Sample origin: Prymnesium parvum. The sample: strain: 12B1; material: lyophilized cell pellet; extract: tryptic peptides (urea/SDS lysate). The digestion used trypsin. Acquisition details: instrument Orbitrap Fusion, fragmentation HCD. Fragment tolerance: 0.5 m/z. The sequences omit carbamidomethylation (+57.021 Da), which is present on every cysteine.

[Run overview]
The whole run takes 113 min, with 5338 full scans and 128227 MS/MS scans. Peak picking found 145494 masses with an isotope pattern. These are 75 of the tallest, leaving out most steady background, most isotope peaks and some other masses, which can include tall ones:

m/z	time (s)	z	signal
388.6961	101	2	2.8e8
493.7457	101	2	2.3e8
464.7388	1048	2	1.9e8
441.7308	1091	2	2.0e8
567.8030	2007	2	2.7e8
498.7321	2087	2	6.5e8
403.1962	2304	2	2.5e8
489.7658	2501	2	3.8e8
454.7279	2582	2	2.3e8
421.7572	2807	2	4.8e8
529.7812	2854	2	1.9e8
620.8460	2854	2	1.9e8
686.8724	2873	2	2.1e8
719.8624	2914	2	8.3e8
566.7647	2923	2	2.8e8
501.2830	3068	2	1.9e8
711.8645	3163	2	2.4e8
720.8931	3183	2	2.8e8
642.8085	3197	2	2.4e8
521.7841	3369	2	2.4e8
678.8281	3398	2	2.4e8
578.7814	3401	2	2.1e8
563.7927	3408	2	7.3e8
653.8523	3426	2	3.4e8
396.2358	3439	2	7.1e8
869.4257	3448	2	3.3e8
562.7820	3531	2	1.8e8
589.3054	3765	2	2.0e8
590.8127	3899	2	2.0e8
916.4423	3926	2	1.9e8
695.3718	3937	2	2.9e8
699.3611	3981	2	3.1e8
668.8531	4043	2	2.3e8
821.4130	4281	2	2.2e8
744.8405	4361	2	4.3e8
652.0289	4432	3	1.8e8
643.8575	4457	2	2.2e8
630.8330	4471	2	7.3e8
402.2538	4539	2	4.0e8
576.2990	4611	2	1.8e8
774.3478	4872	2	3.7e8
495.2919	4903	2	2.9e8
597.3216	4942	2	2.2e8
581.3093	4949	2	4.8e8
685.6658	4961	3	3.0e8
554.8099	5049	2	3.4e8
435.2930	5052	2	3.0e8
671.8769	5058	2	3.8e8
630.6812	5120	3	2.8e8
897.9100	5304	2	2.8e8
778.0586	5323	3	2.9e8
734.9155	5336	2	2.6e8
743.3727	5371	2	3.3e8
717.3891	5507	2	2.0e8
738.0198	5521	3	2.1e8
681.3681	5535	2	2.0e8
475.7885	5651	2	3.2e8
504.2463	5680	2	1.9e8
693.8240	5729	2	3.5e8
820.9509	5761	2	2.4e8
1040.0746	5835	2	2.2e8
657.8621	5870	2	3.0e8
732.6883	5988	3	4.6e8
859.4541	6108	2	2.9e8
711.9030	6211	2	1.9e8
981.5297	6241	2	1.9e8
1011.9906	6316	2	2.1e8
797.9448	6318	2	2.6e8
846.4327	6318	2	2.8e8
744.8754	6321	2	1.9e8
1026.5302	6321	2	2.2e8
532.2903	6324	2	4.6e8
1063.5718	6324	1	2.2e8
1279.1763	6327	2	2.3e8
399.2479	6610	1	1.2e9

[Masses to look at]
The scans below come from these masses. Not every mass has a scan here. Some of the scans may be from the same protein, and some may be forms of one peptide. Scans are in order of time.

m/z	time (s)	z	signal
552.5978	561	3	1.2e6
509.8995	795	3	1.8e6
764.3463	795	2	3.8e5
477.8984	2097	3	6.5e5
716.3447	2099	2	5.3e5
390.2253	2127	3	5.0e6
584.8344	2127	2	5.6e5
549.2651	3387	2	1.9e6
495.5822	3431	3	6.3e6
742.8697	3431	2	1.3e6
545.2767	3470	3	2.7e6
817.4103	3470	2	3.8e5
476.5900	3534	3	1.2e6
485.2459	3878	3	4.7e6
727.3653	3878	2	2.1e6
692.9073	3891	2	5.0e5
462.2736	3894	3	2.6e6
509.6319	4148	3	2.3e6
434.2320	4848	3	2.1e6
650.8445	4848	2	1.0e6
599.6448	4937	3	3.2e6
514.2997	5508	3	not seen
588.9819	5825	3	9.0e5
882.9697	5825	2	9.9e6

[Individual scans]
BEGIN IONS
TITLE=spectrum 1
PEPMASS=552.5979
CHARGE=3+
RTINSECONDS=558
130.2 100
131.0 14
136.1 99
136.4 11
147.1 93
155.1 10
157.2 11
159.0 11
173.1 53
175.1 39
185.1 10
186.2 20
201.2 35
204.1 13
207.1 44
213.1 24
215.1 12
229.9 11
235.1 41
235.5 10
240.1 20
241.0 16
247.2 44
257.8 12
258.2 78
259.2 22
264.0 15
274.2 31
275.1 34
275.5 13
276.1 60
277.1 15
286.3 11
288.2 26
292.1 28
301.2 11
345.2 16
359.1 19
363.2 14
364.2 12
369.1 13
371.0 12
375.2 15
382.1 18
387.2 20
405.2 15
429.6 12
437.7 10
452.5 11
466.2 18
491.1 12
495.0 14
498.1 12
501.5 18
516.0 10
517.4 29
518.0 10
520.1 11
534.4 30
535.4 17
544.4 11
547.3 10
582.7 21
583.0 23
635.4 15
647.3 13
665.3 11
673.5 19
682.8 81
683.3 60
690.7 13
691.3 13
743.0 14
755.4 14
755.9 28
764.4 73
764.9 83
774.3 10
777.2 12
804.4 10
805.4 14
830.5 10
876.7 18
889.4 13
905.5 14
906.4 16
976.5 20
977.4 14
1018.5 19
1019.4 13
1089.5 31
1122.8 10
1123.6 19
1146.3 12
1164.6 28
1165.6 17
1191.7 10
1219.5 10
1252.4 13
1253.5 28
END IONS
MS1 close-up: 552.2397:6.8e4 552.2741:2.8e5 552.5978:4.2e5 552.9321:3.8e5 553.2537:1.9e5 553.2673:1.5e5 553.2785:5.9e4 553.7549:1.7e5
Fragment matches:
147.1 → y1 +K
276.1 → y2 +E
405.2 → y3 +E
534.4 → y4 +E
905.5 → y7 +NRT
976.5 → y8 +A
1164.6 → y10 +ST
583.0 → y10^2
647.3 → y11^2 +E
682.8 → y12^2 +A
764.4 → y13^2 +Y
292.1 → b2 +KY
363.2 → b3 +A
690.7 → b12^2
258.2 → y2-18
387.2 → y3-18
275.1 → b2-17
345.2 → b3-18
755.4 → b13^2 or y13-18^2
136.1 → Imm-Y
977.4 → y8+i
1165.6 → y10+i
Peptide matches:
- KYAESTANRTEEEK, probability 99%

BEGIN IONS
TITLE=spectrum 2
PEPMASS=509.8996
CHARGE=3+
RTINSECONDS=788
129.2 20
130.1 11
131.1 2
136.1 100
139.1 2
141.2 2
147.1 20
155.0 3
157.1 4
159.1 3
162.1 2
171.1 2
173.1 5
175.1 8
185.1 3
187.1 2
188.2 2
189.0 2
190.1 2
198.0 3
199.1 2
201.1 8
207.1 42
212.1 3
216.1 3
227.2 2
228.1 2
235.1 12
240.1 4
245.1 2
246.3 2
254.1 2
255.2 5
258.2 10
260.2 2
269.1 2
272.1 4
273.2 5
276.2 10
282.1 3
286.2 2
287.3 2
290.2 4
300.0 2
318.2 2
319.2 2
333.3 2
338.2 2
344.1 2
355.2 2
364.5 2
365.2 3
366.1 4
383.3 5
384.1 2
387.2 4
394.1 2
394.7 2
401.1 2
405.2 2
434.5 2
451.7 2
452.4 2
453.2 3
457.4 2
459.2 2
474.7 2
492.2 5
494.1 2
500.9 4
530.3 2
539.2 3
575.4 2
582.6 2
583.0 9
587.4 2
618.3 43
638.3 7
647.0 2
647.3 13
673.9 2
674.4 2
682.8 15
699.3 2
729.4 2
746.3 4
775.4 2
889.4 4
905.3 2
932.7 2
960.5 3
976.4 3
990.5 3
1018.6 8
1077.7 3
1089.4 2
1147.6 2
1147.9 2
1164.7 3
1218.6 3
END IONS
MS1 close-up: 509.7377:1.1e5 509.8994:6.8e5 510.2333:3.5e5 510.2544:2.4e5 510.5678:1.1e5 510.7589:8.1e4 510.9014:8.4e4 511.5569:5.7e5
Compared with scan 1, the neutral mass is about 128.09 Da lighter. The peaks in common include scan 1's y1, y2, y3, y10, y10^2 and y11^2. Moved by the same mass: scan 1's b3 to 235.1 (b2 here).
Fragment matches:
147.1 → y1 +K
276.2 → y2 +E
405.2 → y3 +E
453.2 → y7^2
1077.7 → y9 +TA
539.2 → y9^2
1164.7 → y10 +S
583.0 → y10^2
647.3 → y11^2 +E
235.1 → b2 +YA
129.2 → y1-18
258.2 → y2-18
207.1 → a2
136.1 → Imm-Y
Peptide matches:
- YAESTANRTEEEK, probability 99%

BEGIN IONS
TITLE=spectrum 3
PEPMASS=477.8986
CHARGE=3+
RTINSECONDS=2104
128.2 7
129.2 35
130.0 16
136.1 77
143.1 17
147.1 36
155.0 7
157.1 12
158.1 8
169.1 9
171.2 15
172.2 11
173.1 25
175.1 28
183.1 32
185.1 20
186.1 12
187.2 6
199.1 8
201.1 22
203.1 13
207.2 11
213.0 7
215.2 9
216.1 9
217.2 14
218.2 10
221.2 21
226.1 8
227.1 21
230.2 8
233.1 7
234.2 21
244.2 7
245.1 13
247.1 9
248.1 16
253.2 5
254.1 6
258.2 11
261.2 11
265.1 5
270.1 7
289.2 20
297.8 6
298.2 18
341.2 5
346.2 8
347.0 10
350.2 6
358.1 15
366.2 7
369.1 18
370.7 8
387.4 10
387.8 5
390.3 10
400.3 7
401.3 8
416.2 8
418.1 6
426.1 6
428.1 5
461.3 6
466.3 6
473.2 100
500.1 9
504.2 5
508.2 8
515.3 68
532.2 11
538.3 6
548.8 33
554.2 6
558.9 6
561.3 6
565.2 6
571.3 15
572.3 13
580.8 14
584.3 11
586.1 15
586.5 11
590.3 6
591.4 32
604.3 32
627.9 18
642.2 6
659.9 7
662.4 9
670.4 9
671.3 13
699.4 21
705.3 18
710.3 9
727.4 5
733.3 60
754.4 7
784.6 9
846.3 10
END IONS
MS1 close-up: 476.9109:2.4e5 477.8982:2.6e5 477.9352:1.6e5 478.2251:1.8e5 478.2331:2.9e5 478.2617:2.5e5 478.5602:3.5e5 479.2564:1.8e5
Fragment matches:
147.1 → y1 +K
218.2 → y2 +A
289.2 → y3 +A
515.3 → y5 +PE
699.4 → y7 +LA
350.2 → y7^2
244.2 → b2 +RS
473.2 → b4 +ND
604.3 → b5 +M
733.3 → b6 +E
846.3 → b7 +L
201.1 → y2-17
400.3 → y4-18
226.1 → b2-18
227.1 → b2-17
216.1 → a2
129.2 → a1 or y1-18
358.1 → b3 or b6-18^2
Peptide matches:
- RSNDMELAPEAAK, probability 99%

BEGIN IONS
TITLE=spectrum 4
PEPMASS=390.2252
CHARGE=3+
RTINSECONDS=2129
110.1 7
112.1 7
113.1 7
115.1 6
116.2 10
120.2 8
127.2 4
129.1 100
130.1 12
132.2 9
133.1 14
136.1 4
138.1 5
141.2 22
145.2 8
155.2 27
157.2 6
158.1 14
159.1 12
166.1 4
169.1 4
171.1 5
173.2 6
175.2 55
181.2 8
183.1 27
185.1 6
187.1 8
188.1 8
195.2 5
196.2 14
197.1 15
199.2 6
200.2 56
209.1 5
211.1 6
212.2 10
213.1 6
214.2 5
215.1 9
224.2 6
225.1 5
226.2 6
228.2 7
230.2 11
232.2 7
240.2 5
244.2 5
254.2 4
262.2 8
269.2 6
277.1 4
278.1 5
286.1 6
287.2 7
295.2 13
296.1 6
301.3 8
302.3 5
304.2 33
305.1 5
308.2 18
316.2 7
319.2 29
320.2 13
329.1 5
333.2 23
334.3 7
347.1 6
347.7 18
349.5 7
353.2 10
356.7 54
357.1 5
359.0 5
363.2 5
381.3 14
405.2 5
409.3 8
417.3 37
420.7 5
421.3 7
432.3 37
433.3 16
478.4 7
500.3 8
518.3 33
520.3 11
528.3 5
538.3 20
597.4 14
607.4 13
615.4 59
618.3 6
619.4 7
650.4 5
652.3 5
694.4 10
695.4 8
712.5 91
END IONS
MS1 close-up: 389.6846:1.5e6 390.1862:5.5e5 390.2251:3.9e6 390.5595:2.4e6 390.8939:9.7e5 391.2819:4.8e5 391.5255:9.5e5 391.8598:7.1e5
Fragment matches:
175.2 → y1 +R
304.2 → y2 +E
417.3 → y3 +I
518.3 → y4 +T
615.4 → y5 +P
308.2 → y5^2
712.5 → y6 +P
356.7 → y6^2
228.2 → b2 +NL
158.1 → y1-17
500.3 → y4-18
597.4 → y5-18
694.4 → y6-18
200.2 → a2
301.3 → a3
Peptide matches:
- NLTKPPTIER, probability 99%

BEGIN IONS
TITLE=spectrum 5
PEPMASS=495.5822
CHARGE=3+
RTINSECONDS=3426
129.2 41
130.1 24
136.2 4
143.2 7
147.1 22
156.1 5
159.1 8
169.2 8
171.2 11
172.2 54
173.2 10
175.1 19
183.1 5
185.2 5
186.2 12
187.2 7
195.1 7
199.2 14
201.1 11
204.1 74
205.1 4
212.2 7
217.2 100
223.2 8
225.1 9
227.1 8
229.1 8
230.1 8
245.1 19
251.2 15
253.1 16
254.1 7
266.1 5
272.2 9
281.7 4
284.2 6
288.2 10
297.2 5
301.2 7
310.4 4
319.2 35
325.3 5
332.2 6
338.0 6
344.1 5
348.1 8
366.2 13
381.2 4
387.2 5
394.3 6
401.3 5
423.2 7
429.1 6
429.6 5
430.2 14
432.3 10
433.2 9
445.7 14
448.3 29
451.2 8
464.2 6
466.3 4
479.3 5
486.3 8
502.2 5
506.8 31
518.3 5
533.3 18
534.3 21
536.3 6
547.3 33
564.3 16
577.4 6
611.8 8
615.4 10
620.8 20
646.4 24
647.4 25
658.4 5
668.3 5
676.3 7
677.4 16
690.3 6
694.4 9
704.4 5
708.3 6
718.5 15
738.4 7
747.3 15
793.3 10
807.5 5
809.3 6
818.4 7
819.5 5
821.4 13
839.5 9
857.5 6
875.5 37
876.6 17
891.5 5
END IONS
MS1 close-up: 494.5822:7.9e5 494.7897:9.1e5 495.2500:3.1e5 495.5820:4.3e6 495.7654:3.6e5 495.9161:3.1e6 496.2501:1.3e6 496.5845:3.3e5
Fragment matches:
147.1 → y1 +K
204.1 → y2 +G
319.2 → y3 +D
448.3 → y4 +E
547.3 → y5 +V
646.4 → y6 +V
747.3 → y7 +T
818.4 → y8 +A
875.5 → y9 +G
506.8 → y10^2 +H
564.3 → y11^2 +D
620.8 → y12^2 +L
677.4 → y13^2 +L
245.1 → b2 +ML
738.4 → b7
839.5 → b8 +T
129.2 → y1-18
186.2 → y2-18
430.2 → y4-18
821.4 → b8-18
217.2 → a2
876.6 → y9+i
Peptide matches:
- MLLDHGATVVEDGK, probability 99%

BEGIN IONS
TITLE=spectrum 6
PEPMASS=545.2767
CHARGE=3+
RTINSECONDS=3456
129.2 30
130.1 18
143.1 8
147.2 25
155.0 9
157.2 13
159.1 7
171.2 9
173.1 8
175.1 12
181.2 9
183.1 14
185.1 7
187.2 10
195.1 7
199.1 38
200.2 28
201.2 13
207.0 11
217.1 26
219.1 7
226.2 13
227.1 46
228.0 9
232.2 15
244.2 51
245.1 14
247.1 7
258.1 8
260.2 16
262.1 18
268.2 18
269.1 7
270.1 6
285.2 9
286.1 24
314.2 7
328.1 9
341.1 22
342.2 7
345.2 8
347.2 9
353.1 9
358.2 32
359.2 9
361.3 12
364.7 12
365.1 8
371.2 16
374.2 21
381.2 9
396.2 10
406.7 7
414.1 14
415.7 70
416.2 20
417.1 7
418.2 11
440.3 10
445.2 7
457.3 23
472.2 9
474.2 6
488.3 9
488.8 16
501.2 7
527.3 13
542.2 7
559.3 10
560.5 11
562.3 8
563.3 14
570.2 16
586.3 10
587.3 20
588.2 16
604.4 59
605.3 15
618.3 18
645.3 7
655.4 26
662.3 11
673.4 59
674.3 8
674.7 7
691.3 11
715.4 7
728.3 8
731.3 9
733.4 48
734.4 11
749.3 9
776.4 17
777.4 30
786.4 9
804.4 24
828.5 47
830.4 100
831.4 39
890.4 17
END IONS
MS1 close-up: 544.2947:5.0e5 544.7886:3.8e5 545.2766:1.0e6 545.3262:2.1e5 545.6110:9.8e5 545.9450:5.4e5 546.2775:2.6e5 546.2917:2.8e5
Fragment matches:
147.2 → y1 +K
244.2 → y2 +P
358.2 → y3 +N
457.3 → y4 +V
604.4 → y5 +F
733.4 → y6 +E
830.4 → y7 +P
415.7 → y7^2
371.2 → b3 +LKE
673.4 → b7
804.4 → b8 +M
129.2 → y1-18
227.1 → y2-17
440.3 → y4-17
587.3 → y5-17
715.4 → y6-18
406.7 → y7-18^2
655.4 → b7-18
786.4 → b8-18
472.2 → b4 or y8-18^2
359.2 → y3+i
605.3 → y5+i
674.3 → b7+i
734.4 → y6+i
831.4 → y7+i
Peptide matches:
- LKETGGSMPEFVNPK, probability 99%

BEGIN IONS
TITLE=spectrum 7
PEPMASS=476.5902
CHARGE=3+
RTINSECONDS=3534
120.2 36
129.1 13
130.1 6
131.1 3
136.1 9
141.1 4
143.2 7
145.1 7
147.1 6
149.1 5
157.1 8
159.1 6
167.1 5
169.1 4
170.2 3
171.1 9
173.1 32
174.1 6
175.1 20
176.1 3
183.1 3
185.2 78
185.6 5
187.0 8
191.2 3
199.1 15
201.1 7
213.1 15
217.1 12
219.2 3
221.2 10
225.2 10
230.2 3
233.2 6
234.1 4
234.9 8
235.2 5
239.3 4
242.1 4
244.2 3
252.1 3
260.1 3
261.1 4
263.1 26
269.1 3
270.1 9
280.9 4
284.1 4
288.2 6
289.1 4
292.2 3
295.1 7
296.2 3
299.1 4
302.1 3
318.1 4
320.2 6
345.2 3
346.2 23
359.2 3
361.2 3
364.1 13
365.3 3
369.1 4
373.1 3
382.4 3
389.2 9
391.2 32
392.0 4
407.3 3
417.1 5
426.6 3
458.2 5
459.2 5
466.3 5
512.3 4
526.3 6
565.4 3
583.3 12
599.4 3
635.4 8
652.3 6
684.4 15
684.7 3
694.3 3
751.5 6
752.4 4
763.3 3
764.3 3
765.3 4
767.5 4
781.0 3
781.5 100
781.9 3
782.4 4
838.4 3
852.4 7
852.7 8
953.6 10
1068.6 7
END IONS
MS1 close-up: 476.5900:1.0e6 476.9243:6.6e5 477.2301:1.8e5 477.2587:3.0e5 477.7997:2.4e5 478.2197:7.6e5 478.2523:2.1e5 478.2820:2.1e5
Fragment matches:
175.1 → y1 +R
288.2 → y2 +L
389.2 → y3 +T
526.3 → y4 +H
583.3 → y5 +G
684.4 → y6 +T
781.5 → y7 +P
391.2 → y7^2
852.4 → y8 +A
953.6 → y9 +T
1068.6 → y10 +D
213.1 → b2 +VI
157.1 → y1-18
270.1 → y2-18
565.4 → y5-18
185.2 → a2
120.2 → Imm-F
Peptide matches:
- VIFDTAPTGHTLR, probability 99%

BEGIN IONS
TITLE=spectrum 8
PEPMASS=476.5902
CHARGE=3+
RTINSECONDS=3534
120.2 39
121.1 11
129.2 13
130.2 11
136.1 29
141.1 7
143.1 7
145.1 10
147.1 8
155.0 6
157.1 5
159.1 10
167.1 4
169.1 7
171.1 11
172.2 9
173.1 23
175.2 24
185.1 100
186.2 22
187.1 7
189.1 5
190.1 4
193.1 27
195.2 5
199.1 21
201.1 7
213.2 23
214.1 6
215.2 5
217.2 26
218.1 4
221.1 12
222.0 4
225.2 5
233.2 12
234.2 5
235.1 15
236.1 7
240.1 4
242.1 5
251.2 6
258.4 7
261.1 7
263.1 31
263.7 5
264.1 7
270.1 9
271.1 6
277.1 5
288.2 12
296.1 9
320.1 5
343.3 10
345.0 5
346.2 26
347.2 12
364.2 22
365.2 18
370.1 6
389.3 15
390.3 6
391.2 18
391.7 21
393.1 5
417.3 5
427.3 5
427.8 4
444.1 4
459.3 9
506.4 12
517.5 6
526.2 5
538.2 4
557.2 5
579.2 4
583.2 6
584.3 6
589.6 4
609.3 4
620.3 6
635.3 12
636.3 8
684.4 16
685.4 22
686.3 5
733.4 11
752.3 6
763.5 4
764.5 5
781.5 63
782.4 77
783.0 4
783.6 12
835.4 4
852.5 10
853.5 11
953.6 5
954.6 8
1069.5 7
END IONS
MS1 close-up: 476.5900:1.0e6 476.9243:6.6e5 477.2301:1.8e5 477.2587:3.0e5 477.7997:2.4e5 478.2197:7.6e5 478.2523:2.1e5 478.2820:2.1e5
Same precursor as scan 7 and at about the same time. Shared peaks include scan 7's y1, y2, y3, y6, y7, y7^2, y8 and y9.
Fragment matches:
175.2 → y1 +R
288.2 → y2 +L
389.3 → y3 +T
684.4 → y6 +TGH
781.5 → y7 +P
391.7 → y7^2
852.5 → y8 +A
953.6 → y9 +T
213.2 → b2 +VI
763.5 → y7-18
185.1 → a2
120.2 → Imm-F
Peptide matches:
- VIFDTAPTGHTLR, probability 99%

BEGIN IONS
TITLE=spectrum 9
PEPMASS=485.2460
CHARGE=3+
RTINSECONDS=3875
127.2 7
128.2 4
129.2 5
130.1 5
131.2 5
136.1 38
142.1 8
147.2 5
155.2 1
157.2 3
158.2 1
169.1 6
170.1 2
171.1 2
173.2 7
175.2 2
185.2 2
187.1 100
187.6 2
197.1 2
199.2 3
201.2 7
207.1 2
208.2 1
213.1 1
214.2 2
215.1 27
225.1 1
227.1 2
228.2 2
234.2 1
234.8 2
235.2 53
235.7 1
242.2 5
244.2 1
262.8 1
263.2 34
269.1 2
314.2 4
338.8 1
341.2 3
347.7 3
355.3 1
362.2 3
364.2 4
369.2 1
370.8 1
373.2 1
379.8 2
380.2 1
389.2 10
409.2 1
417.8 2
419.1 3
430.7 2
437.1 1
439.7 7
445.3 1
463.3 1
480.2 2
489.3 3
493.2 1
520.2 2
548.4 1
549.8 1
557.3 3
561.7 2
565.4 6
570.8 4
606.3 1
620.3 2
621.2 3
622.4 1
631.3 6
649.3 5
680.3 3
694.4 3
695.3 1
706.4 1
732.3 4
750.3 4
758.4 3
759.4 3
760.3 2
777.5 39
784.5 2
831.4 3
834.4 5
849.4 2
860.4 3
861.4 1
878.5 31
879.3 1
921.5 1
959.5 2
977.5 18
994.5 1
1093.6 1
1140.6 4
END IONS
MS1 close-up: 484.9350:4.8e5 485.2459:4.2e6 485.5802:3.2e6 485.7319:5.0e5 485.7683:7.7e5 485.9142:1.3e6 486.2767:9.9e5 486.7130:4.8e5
Fragment matches:
147.2 → y1 +K
565.4 → y4 +RFD
680.3 → y5 +D
777.5 → y6 +P
389.2 → y6^2
878.5 → y7 +T
439.7 → y7^2
977.5 → y8 +V
489.3 → y8^2
1140.6 → y9 +Y
570.8 → y9^2
620.3 → y10^2 +V
215.1 → b2 +DV
314.2 → b3 +V
129.2 → y1-18
130.1 → y1-17
187.1 → a2
136.1 → Imm-Y
879.3 → y7+i
Peptide matches:
- DVVYVTPDRFDK, probability 99%

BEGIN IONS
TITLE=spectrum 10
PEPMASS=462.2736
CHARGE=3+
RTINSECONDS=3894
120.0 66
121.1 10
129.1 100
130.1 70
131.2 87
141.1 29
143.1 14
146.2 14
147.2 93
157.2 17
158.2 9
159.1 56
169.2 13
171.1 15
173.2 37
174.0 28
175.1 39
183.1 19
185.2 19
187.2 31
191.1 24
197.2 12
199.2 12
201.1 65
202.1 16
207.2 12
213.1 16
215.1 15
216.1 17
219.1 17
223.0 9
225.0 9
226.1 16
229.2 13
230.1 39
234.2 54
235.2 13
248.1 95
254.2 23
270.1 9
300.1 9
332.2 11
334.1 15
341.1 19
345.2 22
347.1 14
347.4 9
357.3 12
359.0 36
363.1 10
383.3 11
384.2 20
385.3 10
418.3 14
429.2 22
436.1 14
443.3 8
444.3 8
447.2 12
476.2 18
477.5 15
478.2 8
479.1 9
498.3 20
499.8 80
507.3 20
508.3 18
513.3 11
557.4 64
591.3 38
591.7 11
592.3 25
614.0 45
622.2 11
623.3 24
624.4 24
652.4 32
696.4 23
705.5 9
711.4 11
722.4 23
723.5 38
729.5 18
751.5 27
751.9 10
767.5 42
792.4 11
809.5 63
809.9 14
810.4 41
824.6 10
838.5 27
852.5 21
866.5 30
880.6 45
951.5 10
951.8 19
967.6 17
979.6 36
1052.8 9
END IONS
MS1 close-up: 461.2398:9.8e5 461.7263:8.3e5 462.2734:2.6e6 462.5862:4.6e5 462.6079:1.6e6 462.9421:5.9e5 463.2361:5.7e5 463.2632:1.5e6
Fragment matches:
147.2 → y1 +K
248.1 → y2 +T
347.1 → y3 +V
418.3 → y4 +A
729.5 → y7 +PTI
499.8 → y9^2 +IR
557.4 → y10^2 +D
614.0 → y11^2 +L
159.1 → b2 +GT
967.6 → b9
129.1 → y1-18
141.1 → b2-18
254.2 → b3-18
131.2 → a2
Peptide matches:
- GTLDIRPTIAVTK, probability 95%

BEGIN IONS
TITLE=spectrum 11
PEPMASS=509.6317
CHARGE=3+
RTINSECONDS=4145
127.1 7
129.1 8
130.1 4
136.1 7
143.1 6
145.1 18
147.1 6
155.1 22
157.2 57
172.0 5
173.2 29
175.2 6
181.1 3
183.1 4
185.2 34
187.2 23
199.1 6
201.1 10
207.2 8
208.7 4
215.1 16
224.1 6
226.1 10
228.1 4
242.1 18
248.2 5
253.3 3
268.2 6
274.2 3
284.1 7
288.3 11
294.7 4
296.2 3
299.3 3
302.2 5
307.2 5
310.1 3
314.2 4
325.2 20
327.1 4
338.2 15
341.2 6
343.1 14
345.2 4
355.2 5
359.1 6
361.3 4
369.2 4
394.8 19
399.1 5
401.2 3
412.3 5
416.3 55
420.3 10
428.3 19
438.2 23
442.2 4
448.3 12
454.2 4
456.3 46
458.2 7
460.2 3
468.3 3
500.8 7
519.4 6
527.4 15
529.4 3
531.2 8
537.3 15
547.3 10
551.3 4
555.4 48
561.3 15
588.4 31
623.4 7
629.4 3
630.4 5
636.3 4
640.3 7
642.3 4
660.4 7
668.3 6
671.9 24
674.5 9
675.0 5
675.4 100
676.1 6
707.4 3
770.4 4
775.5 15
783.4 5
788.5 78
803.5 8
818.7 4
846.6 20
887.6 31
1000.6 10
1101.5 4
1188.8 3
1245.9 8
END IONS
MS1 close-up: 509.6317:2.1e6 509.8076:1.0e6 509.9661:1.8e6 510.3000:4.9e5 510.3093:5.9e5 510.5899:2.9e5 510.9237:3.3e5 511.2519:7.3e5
Fragment matches:
147.1 → y1 +K
416.3 → y3 +LR
208.7 → y3^2
531.2 → y4 +D
588.4 → y5 +G
675.4 → y6 +S
338.2 → y6^2
788.5 → y7 +L
394.8 → y7^2
887.6 → y8 +V
1000.6 → y9 +L
1188.8 → y11 +ST
1245.9 → y12 +G
623.4 → y12^2
671.9 → y13^2 +P
448.3 → y13^3
707.4 → y14^2 +A
185.2 → b2 +LA
527.4 → b6
640.3 → b7 +L
129.1 → y1-18
547.3 → b12-18^2
157.2 → a2
Peptide matches:
- LAPGSTLVLSGDLRK, probability 99%

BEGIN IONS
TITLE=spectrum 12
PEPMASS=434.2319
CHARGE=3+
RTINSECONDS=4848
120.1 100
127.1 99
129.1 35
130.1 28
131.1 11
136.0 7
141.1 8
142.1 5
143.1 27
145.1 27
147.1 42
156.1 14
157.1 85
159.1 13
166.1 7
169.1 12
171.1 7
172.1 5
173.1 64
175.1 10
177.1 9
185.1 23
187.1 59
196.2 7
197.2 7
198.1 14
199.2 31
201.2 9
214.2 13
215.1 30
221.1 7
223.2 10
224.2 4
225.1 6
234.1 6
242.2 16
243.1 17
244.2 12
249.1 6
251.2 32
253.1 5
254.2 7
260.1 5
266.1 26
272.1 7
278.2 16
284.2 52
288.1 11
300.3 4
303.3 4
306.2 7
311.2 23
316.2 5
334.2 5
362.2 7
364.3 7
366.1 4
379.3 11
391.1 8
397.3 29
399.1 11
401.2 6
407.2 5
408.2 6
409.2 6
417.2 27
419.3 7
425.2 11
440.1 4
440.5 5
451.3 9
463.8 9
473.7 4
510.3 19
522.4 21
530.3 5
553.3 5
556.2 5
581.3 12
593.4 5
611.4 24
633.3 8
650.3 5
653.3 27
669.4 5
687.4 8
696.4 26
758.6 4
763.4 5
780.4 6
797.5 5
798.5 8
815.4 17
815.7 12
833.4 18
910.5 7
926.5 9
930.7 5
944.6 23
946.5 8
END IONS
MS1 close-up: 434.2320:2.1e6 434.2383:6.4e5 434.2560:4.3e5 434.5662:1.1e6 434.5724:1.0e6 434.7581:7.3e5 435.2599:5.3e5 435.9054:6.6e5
Fragment matches:
147.1 → y1 +K
284.2 → y2 +H
397.3 → y3 +L
199.2 → y3^2
510.3 → y4 +L
611.4 → y5 +T
815.4 → y7 +GF
944.6 → y8 +E
173.1 → b2 +GD
129.1 → y1-18
266.1 → y2-18
593.4 → y5-18
926.5 → y8-18
145.1 → a2
120.1 → Imm-F
Peptide matches:
- GDAIEGFTLLHK, probability 99%

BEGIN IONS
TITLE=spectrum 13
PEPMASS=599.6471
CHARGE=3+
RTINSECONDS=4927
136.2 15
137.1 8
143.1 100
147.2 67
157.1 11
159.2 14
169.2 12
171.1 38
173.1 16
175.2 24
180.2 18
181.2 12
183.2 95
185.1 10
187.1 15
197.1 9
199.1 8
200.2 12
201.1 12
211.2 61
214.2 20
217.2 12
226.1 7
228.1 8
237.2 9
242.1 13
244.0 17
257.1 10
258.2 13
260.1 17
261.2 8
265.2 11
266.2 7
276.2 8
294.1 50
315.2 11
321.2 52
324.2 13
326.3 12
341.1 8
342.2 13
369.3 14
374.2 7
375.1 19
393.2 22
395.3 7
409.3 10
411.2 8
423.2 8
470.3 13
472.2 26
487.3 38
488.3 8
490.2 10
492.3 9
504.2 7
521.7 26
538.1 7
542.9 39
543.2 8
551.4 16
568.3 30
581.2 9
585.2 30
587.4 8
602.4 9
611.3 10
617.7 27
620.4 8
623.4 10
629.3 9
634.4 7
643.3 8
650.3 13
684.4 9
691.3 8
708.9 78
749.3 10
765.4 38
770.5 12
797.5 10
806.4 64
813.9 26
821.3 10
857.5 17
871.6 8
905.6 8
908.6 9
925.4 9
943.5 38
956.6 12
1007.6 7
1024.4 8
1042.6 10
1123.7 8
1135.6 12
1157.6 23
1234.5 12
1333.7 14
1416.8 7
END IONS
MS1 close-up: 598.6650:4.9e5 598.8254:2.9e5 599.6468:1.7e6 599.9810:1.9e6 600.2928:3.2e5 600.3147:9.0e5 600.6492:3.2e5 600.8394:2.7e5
Fragment matches:
147.2 → y1 +K
294.1 → y2 +F
393.2 → y3 +V
197.1 → y3^2
492.3 → y4 +V
620.4 → y5 +Q
749.3 → y6 +E
806.4 → y7 +G
943.5 → y8 +H
472.2 → y8^2
1042.6 → y9 +V
521.7 → y9^2
1157.6 → y10 +D
643.3 → y11^2 +Q
1416.8 → y12 +M
708.9 → y12^2
765.4 → y13^2 +L
813.9 → y14^2 +P
542.9 → y14^3
171.1 → b2 +AV
276.2 → y2-18
634.4 → y11-18^2
623.4 → b6-17
487.3 → b9-18^2
143.1 → a2
Peptide matches:
- AVPLMQDVHGEQVVFK, probability 99%

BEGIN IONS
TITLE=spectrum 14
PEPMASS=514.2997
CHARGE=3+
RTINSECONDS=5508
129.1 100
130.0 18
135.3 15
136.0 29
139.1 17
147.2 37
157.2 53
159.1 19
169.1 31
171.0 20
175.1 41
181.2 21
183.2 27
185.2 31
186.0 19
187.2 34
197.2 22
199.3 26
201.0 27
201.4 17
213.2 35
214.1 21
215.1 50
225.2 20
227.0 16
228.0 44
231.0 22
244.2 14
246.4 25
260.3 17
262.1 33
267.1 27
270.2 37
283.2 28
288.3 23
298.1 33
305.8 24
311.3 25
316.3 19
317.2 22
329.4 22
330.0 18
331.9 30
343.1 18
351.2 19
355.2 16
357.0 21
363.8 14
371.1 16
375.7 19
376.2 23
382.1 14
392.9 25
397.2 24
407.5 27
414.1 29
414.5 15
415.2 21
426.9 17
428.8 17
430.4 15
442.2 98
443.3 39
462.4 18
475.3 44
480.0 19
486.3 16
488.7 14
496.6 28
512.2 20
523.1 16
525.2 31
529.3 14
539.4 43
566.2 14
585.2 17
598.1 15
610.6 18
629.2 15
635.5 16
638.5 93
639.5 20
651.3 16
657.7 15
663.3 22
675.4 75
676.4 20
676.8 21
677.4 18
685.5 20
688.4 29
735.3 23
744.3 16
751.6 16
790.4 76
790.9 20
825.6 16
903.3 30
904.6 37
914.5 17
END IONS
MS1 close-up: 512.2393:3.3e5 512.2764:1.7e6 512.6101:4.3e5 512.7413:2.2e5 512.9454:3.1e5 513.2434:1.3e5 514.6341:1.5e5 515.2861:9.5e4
Fragment matches:
147.2 → y1 +K
262.1 → y2 +D
475.3 → y4 +NV
675.4 → y6 +SI
790.4 → y7 +D
442.2 → b4
539.4 → b5 +P
270.2 → b5^2
638.5 → b6 +V
751.6 → b7 +L
129.1 → y1-18
311.3 → b3-18
443.3 → b4+i
639.5 → b6+i
676.4 → y6+i
Peptide matches:
- KSLLPVLDSINVDK, probability 99%

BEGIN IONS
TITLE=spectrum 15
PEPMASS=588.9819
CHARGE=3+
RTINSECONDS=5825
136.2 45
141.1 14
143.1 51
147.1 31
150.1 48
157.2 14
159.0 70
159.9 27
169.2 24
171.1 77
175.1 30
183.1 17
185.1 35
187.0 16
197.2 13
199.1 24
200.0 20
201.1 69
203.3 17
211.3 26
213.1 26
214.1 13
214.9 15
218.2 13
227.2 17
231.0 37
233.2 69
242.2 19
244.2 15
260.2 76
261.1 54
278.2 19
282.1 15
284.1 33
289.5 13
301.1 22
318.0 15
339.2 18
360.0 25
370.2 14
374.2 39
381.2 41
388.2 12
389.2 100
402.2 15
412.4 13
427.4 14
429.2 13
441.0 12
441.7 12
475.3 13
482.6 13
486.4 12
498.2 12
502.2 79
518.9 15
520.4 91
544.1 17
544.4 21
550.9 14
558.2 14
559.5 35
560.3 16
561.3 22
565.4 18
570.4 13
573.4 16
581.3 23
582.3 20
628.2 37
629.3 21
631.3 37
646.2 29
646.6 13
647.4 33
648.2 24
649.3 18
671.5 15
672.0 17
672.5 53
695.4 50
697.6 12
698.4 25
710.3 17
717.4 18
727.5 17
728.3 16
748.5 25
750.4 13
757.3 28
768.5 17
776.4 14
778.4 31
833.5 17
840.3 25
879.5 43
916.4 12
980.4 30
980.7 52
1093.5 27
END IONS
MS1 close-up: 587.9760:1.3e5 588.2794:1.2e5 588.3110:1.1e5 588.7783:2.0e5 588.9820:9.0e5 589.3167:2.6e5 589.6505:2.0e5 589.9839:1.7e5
Fragment matches:
147.1 → y1 +K
260.2 → y2 +L
520.4 → y4 +PY
778.4 → y6 +EE
879.5 → y7 +T
980.7 → y8 +T
1093.5 → y9 +I
833.5 → y14^2
171.1 → b2 +VA
284.1 → b3 +L
381.2 → b4 +P
544.4 → b5 +Y
672.5 → b6 +Q
672.0 → b12^2
143.1 → a2
136.2 → Imm-Y
Peptide matches:
- VALPYQITTEEPYLK, probability 99%

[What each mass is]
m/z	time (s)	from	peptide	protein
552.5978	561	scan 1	KYAESTANRTEEEK	Pyruvate phosphate dikinase AMP/ATP-binding domain-containing protein (A0AB34IA73)
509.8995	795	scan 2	YAESTANRTEEEK	Pyruvate phosphate dikinase AMP/ATP-binding domain-containing protein (A0AB34IA73)
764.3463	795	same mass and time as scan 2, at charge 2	YAESTANRTEEEK	Pyruvate phosphate dikinase AMP/ATP-binding domain-containing protein (A0AB34IA73)
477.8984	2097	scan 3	RSNDMELAPEAAK	Pyruvate phosphate dikinase AMP/ATP-binding domain-containing protein (A0AB34IA73)
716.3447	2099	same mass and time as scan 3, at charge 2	RSNDMELAPEAAK	Pyruvate phosphate dikinase AMP/ATP-binding domain-containing protein (A0AB34IA73)
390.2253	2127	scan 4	NLTKPPTIER	Pyruvate phosphate dikinase AMP/ATP-binding domain-containing protein (A0AB34IA73)
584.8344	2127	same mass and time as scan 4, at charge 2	NLTKPPTIER	Pyruvate phosphate dikinase AMP/ATP-binding domain-containing protein (A0AB34IA73)
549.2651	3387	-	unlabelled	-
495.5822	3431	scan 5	MLLDHGATVVEDGK	Ankyrin repeat protein (A0AB34J4Q2)
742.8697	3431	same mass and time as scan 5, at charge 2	MLLDHGATVVEDGK	Ankyrin repeat protein (A0AB34J4Q2)
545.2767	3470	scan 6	LKETGGSMPEFVNPK	UTP-monosaccharide-1-phosphate uridylyltransferase (A0AB34IZT6)
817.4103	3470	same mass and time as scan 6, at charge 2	LKETGGSMPEFVNPK	UTP-monosaccharide-1-phosphate uridylyltransferase (A0AB34IZT6)
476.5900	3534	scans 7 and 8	VIFDTAPTGHTLR	ArsA/GET3 Anion-transporting ATPase-like domain-containing protein (A0AB34JGU9)
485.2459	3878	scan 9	DVVYVTPDRFDK	Pyruvate phosphate dikinase AMP/ATP-binding domain-containing protein (A0AB34IA73)
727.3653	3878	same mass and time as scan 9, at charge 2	DVVYVTPDRFDK	Pyruvate phosphate dikinase AMP/ATP-binding domain-containing protein (A0AB34IA73)
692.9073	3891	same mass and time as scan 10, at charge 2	GTLDIRPTIAVTK	GTP cyclohydrolase II (A0AB34K846)
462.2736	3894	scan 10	GTLDIRPTIAVTK	GTP cyclohydrolase II (A0AB34K846)
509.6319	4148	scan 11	LAPGSTLVLSGDLRK	UTP-monosaccharide-1-phosphate uridylyltransferase (A0AB34IZT6)
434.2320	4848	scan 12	GDAIEGFTLLHK	Ankyrin repeat protein (A0AB34J4Q2)
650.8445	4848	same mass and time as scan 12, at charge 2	GDAIEGFTLLHK	Ankyrin repeat protein (A0AB34J4Q2)
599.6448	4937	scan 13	AVPLMQDVHGEQVVFK	Pyruvate phosphate dikinase AMP/ATP-binding domain-containing protein (A0AB34IA73)
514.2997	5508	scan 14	KSLLPVLDSINVDK	RGS domain-containing protein (A0AB34JM30)
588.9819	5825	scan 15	VALPYQITTEEPYLK	UTP-monosaccharide-1-phosphate uridylyltransferase (A0AB34IZT6)
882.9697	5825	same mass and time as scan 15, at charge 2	VALPYQITTEEPYLK	UTP-monosaccharide-1-phosphate uridylyltransferase (A0AB34IZT6)

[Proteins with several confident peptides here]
- Scans 1, 2, 3, 4, 9 and 13: 6 peptides of Pyruvate phosphate dikinase AMP/ATP-binding domain-containing protein (AB1Y20_016563, A0AB34IA73). These scans cover residues 109-118, 668-681, 790-818 and 936-947 of its 1113 residues.
- Scans 5 and 12: 2 peptides of Ankyrin repeat protein (AB1Y20_006282, A0AB34J4Q2). These scans cover residues 6-17 and 79-92 of its 214 residues.
- Scans 6, 11 and 15: 3 peptides of UTP-monosaccharide-1-phosphate uridylyltransferase (AB1Y20_004772, A0AB34IZT6). These scans cover residues 126-140, 358-372 and 504-518 of its 597 residues.